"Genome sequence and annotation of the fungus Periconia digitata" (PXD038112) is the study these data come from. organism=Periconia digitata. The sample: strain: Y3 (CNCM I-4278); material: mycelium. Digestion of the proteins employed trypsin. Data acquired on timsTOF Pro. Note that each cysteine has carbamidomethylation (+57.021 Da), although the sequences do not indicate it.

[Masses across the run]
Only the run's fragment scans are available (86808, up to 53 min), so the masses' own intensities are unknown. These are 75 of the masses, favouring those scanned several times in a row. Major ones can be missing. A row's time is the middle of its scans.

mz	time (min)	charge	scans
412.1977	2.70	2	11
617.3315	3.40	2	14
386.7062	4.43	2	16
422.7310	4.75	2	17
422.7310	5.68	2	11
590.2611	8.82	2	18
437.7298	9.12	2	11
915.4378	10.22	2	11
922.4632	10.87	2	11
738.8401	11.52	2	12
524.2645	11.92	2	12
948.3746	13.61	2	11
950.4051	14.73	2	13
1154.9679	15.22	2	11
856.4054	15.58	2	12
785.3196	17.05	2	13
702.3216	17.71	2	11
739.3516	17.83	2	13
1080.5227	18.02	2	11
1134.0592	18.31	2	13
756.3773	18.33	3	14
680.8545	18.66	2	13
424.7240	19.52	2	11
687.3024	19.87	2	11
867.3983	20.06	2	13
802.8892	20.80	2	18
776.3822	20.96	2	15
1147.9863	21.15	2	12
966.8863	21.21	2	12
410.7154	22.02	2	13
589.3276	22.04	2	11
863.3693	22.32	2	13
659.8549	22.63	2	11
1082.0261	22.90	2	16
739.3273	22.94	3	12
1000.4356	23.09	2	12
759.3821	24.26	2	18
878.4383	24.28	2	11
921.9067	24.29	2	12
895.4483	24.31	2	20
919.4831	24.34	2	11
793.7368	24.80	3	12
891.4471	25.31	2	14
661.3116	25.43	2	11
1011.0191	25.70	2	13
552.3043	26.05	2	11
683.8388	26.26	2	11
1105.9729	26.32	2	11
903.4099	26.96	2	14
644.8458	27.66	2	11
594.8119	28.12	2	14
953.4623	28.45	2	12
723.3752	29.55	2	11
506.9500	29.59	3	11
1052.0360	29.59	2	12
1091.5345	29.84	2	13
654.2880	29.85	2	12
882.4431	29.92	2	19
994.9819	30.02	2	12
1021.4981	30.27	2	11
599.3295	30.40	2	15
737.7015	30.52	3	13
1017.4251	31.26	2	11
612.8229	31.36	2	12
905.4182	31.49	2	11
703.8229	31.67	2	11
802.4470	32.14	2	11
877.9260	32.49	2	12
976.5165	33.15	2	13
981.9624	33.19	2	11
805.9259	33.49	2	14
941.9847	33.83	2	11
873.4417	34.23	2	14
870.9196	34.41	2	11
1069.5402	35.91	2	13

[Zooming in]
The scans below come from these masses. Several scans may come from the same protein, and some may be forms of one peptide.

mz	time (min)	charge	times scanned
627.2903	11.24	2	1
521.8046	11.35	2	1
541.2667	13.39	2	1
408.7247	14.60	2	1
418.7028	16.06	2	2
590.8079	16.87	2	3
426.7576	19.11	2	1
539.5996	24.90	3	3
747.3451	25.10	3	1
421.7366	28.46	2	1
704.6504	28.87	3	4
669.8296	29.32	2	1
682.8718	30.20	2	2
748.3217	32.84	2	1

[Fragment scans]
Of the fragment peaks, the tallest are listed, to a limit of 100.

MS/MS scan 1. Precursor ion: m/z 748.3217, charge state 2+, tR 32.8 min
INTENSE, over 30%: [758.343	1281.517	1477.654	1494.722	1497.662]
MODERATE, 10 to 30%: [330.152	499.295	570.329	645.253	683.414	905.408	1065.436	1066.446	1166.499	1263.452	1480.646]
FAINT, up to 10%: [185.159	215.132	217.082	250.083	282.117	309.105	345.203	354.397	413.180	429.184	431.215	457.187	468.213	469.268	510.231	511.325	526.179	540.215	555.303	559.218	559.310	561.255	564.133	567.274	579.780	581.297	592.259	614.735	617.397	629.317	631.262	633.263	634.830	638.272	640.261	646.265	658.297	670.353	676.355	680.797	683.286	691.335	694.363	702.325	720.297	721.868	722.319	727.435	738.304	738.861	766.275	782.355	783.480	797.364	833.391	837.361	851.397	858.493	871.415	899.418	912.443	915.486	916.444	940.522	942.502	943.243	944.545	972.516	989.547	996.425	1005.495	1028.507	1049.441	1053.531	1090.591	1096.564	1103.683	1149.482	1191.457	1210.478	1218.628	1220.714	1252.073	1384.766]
Identified fragments: none
Best candidate: none found

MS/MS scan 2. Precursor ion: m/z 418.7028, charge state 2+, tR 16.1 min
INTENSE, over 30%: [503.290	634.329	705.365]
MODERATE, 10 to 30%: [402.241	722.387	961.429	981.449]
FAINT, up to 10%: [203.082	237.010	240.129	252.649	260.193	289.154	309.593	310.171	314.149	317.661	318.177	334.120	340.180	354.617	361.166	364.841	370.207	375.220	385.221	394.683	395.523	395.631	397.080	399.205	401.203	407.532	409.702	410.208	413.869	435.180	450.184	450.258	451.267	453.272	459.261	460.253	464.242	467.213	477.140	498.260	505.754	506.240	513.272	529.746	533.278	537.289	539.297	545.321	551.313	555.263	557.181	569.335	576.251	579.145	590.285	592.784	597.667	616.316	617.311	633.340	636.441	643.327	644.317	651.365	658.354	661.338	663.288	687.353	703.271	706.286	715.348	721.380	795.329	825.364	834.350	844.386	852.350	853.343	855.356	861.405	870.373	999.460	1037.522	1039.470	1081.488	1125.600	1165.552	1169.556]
Identified fragments: 289.154 [y3]; 402.241 [y4]; 503.290 [y5]; 634.329 [y6]; 705.365 [y7]; 203.082 [b2]; 334.120 [b3]; 385.221 [y4-NH3]; 616.316 [y6-H2O]; 617.311 [y6-NH3]; 687.353 [y7-H2O]; 409.702 [precursor-H2O^2]
Best candidate: MAMTLGGR [0.95]

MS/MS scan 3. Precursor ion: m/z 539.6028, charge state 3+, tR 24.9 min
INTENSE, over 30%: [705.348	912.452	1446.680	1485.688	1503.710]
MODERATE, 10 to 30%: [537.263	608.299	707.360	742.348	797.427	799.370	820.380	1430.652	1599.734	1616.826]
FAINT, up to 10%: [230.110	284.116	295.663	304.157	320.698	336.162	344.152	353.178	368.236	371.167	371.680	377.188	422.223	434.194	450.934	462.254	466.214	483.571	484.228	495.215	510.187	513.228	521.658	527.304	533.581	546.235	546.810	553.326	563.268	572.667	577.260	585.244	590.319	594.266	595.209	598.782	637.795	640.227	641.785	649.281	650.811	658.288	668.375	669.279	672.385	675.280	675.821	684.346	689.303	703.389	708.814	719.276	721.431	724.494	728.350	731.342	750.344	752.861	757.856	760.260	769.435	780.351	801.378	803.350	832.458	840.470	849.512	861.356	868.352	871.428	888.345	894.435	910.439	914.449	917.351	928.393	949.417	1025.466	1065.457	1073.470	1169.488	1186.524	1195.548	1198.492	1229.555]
Identified fragments: 537.263 [y4]; 608.299 [y5]; 705.348 [y6]; 353.178 [y6^2]; 820.380 [y7]; 949.417 [y8]; 1446.680 [y12]; 1503.710 [y13]; 668.375 [b6]; 797.427 [b7]; 912.452 [b8]; 1195.548 [b11]; 803.350 [y7-NH3]; 466.214 [y8-H2O^2]; 1485.688 [y13-H2O]; 894.435 [b8-H2O]; 742.348 [int PRPFED]
Best candidate: LGPRPFEDPADFQK [0.99]

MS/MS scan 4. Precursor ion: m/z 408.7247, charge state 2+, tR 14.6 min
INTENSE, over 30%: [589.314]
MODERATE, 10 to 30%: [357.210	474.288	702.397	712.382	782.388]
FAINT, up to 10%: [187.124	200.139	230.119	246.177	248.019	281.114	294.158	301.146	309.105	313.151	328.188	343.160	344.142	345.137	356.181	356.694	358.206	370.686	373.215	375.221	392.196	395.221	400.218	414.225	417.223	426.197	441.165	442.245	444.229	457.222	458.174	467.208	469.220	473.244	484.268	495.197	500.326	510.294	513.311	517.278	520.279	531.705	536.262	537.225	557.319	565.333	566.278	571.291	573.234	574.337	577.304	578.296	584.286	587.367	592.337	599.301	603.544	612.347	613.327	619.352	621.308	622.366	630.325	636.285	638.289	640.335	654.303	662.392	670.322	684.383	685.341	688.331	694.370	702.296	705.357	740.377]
Identified fragments: 246.177 [y2]; 375.221 [y3]; 474.288 [y4]; 589.314 [y5]; 702.397 [y6]; 343.160 [b3]; 357.210 [y3-H2O]; 684.383 [y6-H2O]; 200.139 [a2]; 344.142 [int DVE]; 457.222 [int IDVE]
Best candidate: NIDVEVK [0.98]

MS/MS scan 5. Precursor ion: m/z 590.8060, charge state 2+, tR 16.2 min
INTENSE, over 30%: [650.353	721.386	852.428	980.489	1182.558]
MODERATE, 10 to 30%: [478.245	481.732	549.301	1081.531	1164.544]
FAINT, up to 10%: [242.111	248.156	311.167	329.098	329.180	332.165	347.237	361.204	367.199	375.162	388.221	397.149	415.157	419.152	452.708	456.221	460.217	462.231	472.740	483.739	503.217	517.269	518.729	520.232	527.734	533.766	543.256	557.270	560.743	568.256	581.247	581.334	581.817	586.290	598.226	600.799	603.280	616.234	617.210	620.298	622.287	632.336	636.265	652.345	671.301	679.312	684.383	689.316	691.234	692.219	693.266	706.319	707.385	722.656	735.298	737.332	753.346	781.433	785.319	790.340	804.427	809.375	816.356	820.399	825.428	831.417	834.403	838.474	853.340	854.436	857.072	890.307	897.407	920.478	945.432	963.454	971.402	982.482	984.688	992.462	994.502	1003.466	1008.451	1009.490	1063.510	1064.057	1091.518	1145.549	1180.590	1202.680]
Identified fragments: 248.156 [y2]; 549.301 [y5]; 650.353 [y6]; 721.386 [y7]; 361.204 [y7^2]; 852.428 [y8]; 980.489 [y9]; 1081.531 [y10]; 329.180 [b3]; 460.217 [b4]; 632.336 [y6-H2O]; 834.403 [y8-H2O]; 963.454 [y9-NH3]; 481.732 [y9-H2O^2]; 1063.510 [y10-H2O]; 311.167 [b3-H2O]; 816.356 [b8-H2O]
Best candidate: VTQMATAMVTK [0.99]

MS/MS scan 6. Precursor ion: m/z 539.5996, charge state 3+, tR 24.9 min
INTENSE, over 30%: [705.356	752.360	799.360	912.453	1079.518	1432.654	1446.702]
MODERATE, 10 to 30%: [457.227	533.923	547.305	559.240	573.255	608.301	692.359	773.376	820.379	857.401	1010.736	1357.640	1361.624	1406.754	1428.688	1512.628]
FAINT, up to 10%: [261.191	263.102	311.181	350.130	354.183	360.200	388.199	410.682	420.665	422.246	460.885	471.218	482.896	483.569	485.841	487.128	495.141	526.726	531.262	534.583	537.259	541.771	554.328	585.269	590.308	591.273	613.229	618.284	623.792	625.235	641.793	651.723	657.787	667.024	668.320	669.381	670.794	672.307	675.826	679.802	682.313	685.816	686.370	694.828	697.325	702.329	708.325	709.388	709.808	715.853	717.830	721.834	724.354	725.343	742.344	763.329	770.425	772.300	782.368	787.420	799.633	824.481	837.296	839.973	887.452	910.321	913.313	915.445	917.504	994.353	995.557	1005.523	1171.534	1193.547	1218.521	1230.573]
The same precursor as scan 3 and at about the same time. The peaks in common include scan 3's b8, y4, y5, y6, y7 and y12.
Identified fragments: 422.246 [y3]; 537.259 [y4]; 608.301 [y5]; 705.356 [y6]; 820.379 [y7]; 1193.547 [y10]; 1446.702 [y12]; 752.360 [y13^2]; 912.453 [b8]; 591.273 [y5-NH3]; 1428.688 [y12-H2O]; 533.923 [precursor-NH3^3]; 311.181 [int GPR]; 742.344 [int PRPFED]
Best candidate: LGPRPFEDPADFQK [0.99]

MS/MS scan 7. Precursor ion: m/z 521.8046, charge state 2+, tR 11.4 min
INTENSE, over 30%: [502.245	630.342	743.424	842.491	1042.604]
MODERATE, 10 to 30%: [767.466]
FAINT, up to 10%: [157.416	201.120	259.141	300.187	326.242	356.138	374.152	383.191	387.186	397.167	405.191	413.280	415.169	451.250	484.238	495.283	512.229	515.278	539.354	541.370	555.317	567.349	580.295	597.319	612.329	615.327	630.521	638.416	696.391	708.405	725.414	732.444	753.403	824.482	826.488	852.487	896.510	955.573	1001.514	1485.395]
Identified fragments: 405.191 [y3]; 502.245 [y4]; 630.342 [y5]; 743.424 [y6]; 842.491 [y7]; 955.573 [y8]; 201.120 [b2]; 300.187 [b3]; 413.280 [b4]; 541.370 [b5]; 638.416 [b6]; 767.466 [b7]; 896.510 [b8]; 387.186 [y3-H2O]; 484.238 [y4-H2O]; 612.329 [y5-H2O]; 725.414 [y6-H2O]; 824.482 [y7-H2O]; 1042.604 [precursor]; 326.242 [int LVL]
Best candidate: SLVLKPEEK [0.99]

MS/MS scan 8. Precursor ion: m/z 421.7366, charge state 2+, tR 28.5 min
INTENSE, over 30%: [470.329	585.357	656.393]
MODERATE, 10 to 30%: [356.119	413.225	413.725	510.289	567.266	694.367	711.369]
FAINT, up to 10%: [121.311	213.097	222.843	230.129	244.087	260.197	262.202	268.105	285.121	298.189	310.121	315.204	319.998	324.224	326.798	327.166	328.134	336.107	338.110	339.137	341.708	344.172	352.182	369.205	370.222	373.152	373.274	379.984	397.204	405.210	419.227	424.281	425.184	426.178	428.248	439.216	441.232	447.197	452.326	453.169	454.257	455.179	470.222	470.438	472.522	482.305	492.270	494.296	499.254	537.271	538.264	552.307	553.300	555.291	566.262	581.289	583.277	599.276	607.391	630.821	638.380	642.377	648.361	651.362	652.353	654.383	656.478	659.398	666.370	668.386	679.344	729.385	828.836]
Identified fragments: 260.197 [y2]; 373.274 [y3]; 470.329 [y4]; 585.357 [y5]; 656.393 [y6]; 373.152 [b3]; 583.277 [b5]; 638.380 [y6-H2O]; 230.129 [a2]; 555.291 [a5]; 413.225 [precursor-NH3^2]; 324.224 [int PLL]; 397.204 [int ADPL]
Best candidate: WADPLLK [0.99]

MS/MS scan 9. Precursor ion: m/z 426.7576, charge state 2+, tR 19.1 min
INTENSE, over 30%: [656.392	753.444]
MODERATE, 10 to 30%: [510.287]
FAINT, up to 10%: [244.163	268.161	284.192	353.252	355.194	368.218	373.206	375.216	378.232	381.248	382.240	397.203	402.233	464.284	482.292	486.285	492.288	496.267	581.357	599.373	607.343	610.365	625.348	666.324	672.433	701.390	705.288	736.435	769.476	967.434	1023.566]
Identified fragments: 244.163 [y2]; 373.206 [y3]; 486.285 [y4]; 599.373 [y5]; 656.392 [y6]; 753.444 [y7]; 355.194 [y3-H2O]; 581.357 [y5-H2O]; 368.218 [y7-H2O^2]; 268.161 [int PGL]; 284.192 [int GLI]; 381.248 [int PGLI]; 510.287 [int PGLIE]; 607.343 [int PGLIEP]
Best candidate: VPGLIEPK [0.99]

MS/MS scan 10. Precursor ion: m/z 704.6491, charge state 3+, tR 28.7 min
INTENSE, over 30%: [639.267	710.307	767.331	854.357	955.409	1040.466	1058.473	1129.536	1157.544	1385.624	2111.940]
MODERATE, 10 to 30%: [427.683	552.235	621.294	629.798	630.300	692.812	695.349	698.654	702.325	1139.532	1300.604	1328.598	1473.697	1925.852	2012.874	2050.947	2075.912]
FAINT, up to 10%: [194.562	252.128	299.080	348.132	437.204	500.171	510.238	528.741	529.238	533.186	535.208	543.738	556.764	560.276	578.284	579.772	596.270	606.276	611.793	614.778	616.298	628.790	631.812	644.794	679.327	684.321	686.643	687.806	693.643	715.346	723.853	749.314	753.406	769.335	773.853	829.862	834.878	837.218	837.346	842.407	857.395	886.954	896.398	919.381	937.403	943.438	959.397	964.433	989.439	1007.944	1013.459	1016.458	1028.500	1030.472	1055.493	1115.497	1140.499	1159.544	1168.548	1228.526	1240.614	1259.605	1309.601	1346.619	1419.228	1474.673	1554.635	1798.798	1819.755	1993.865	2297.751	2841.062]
Identified fragments: 552.235 [y4]; 639.267 [y5]; 710.307 [y6]; 767.331 [y7]; 854.357 [y8]; 427.683 [y8^2]; 955.409 [y9]; 1925.852 [y17]; 2012.874 [y18]; 842.407 [b7]; 1058.473 [b9]; 1157.544 [b10]; 629.798 [b11^2]; 1473.697 [b14]; 535.208 [y4-NH3]; 749.314 [y7-H2O]; 837.346 [y8-NH3]; 937.403 [y9-H2O]; 769.335 [y14-NH3^2]; 1040.466 [b9-H2O]; 1139.532 [b10-H2O]; 692.812 [b13-H2O^2]; 698.654 [precursor-H2O^3]; 2111.940 [precursor]
Best candidate: VSEELHFDTVTSGASDDFR [0.99]

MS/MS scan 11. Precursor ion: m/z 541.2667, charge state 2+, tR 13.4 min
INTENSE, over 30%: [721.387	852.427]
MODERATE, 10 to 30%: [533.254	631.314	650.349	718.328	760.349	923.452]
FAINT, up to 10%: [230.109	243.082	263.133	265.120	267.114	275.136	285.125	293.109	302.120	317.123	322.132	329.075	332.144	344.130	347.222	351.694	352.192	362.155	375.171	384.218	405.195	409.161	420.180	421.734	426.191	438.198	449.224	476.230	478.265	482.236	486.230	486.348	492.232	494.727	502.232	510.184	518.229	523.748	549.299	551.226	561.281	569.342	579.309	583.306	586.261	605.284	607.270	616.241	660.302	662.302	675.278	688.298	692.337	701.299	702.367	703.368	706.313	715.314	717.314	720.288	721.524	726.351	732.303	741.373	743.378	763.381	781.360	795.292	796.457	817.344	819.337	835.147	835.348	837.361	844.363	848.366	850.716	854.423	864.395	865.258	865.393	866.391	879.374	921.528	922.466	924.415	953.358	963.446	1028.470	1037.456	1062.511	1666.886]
Against scan 5, this peptide measures about 99.08 Da lighter. The peaks in common include scan 5's y5, y6, y7 and y8. Shifted by that mass: that scan's b3 to 230.109 (b2 here).
Identified fragments: 347.222 [y3]; 478.265 [y4]; 549.299 [y5]; 650.349 [y6]; 721.387 [y7]; 852.427 [y8]; 230.109 [b2]; 703.368 [y7-H2O]; 352.192 [y7-H2O^2]; 963.446 [y9-NH3]; 482.236 [y9-NH3^2]; 344.130 [b3-NH3]; 586.261 [b6-H2O]; 717.314 [b7-H2O]; 817.344 [b8-NH3]
Best candidate: TQMATAMVTK [0.99]

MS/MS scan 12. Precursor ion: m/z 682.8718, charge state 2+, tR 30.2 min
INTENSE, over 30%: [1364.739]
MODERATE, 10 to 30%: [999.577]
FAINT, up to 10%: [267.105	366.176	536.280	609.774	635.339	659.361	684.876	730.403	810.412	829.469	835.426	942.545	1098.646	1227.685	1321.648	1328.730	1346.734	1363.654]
Identified fragments: 659.361 [y5]; 730.403 [y6]; 829.469 [y7]; 942.545 [y8]; 999.577 [y9]; 1098.646 [y10]; 1227.685 [y11]; 267.105 [b2]; 366.176 [b3]; 536.280 [b5]; 635.339 [b6]; 835.426 [b8]; 1364.739 [precursor]
Best candidate: HEVGLVAEELLR [0.99]

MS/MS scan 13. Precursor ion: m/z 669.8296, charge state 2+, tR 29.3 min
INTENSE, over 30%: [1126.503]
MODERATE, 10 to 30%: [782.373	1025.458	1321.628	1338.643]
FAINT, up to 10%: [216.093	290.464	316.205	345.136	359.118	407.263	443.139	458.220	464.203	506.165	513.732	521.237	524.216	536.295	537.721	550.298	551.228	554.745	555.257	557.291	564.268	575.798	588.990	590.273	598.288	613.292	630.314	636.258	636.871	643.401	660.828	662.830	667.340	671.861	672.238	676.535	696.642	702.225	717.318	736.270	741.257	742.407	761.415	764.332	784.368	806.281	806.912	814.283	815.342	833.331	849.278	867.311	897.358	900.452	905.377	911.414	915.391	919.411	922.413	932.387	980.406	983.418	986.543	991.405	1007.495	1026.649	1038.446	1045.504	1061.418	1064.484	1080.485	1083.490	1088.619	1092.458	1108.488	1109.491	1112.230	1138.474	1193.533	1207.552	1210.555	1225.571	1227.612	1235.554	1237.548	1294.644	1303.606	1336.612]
Identified fragments: 407.263 [y3]; 667.340 [y5]; 782.373 [y6]; 911.414 [y7]; 1025.458 [y8]; 1126.503 [y9]; 1225.571 [y10]; 613.292 [y10^2]; 557.291 [b5]; 1108.488 [y9-H2O]; 554.745 [y9-H2O^2]; 1207.552 [y10-H2O]; 660.828 [precursor-H2O^2]; 345.136 [int TNE]; 359.118 [int NED]; 521.237 [int MEFL]
Best candidate: IVTNEDMEFLK [0.99]

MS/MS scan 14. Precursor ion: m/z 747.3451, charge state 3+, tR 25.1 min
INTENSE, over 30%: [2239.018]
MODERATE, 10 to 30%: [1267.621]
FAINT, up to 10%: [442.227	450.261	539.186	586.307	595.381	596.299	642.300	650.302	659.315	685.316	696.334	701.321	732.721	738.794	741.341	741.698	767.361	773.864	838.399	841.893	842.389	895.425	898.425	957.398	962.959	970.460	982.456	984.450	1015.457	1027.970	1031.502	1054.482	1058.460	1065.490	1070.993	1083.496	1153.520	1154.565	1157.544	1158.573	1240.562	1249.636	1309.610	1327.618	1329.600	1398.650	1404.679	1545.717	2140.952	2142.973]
Relative to scan 10, the neutral mass is about 128.09 Da heavier. Recurring here: that scan's b7, b9 and b10. Shifted by that mass: that scan's y5 to 767.361 (y6 here), y6 to 838.399 (y7 here), y7 to 895.425 (y8 here), y8 to 982.456 (y9 here), y9 to 1083.496 (y10 here).
Identified fragments: 767.361 [y6]; 838.399 [y7]; 895.425 [y8]; 982.456 [y9]; 1083.496 [y10]; 1398.650 [y13]; 1545.717 [y14]; 841.893 [y15^2]; 898.425 [y16^2]; 962.959 [y17^2]; 642.300 [y17^3]; 685.316 [y18^3]; 2140.952 [y19]; 1070.993 [y19^2]; 842.389 [b7]; 1058.460 [b9]; 1157.544 [b10]; 1065.490 [y10-H2O]; 1240.562 [b11-H2O]; 1327.618 [b12-H2O]; 741.341 [precursor-H2O^3]
Best candidate: VSEELHFDTVTSGASDDFRK [0.99]

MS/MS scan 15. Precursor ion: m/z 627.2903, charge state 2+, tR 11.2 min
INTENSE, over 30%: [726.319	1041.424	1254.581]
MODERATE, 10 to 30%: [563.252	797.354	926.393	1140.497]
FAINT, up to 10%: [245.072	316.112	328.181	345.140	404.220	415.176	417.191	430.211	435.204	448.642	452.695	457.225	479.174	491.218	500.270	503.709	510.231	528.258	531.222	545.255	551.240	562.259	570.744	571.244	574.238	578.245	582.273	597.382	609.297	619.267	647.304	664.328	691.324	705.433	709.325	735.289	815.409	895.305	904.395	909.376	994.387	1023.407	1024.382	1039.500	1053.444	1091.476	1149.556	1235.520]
Identified fragments: 435.204 [y3]; 563.252 [y4]; 726.319 [y5]; 797.354 [y6]; 926.393 [y7]; 1041.424 [y8]; 1140.497 [y9]; 570.744 [y9^2]; 328.181 [b3]; 457.225 [b4]; 528.258 [b5]; 691.324 [b6]; 417.191 [y3-H2O]; 909.376 [y7-NH3]; 1023.407 [y8-H2O]; 1024.382 [y8-NH3]; 500.270 [a5]; 316.112 [int DEA]; 415.176 [int VDEA]; 479.174 [int DEAY]; 491.218 [int AYQQ]
Best candidate: IVDEAYQQCK [0.99]

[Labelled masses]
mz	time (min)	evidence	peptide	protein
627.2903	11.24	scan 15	IVDEAYQQCK	AAA+ ATPase domain-containing protein (A0A9W4UD28)
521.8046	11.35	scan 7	SLVLKPEEK	AAA+ ATPase domain-containing protein (A0A9W4UD28)
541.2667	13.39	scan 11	TQMATAMVTK	AAA+ ATPase domain-containing protein (A0A9W4UD28)
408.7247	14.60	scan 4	NIDVEVK	AAA+ ATPase domain-containing protein (A0A9W4UD28)
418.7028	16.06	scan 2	MAMTLGGR	AAA+ ATPase domain-containing protein (A0A9W4UD28)
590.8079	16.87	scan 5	VTQMATAMVTK	AAA+ ATPase domain-containing protein (A0A9W4UD28)
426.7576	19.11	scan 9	VPGLIEPK	AAA+ ATPase domain-containing protein (A0A9W4UD28)
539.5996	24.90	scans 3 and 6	LGPRPFEDPADFQK	AAA+ ATPase domain-containing protein (A0A9W4UD28)
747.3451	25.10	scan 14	VSEELHFDTVTSGASDDFRK	AAA+ ATPase domain-containing protein (A0A9W4UD28)
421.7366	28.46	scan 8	WADPLLK	AAA+ ATPase domain-containing protein (A0A9W4UD28)
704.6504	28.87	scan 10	VSEELHFDTVTSGASDDFR	AAA+ ATPase domain-containing protein (A0A9W4UD28)
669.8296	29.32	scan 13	IVTNEDMEFLK	AAA+ ATPase domain-containing protein (A0A9W4UD28)
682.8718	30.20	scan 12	HEVGLVAEELLR	AAA+ ATPase domain-containing protein (A0A9W4UD28)
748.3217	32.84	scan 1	unlabelled	-

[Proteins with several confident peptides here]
- Scans 2, 3, 4, 5, 6, 7, 8, 9, 10, 11, 12, 13, 14 and 15: 13 peptides of AAA+ ATPase domain-containing protein (PDIGIT_LOCUS6185, A0A9W4UD28). These scans cover residues 593-603, 657-665, 684-690, 724-762, 793-799, 801-810, 818-829, 842-855 and 864-871 of its 897 residues.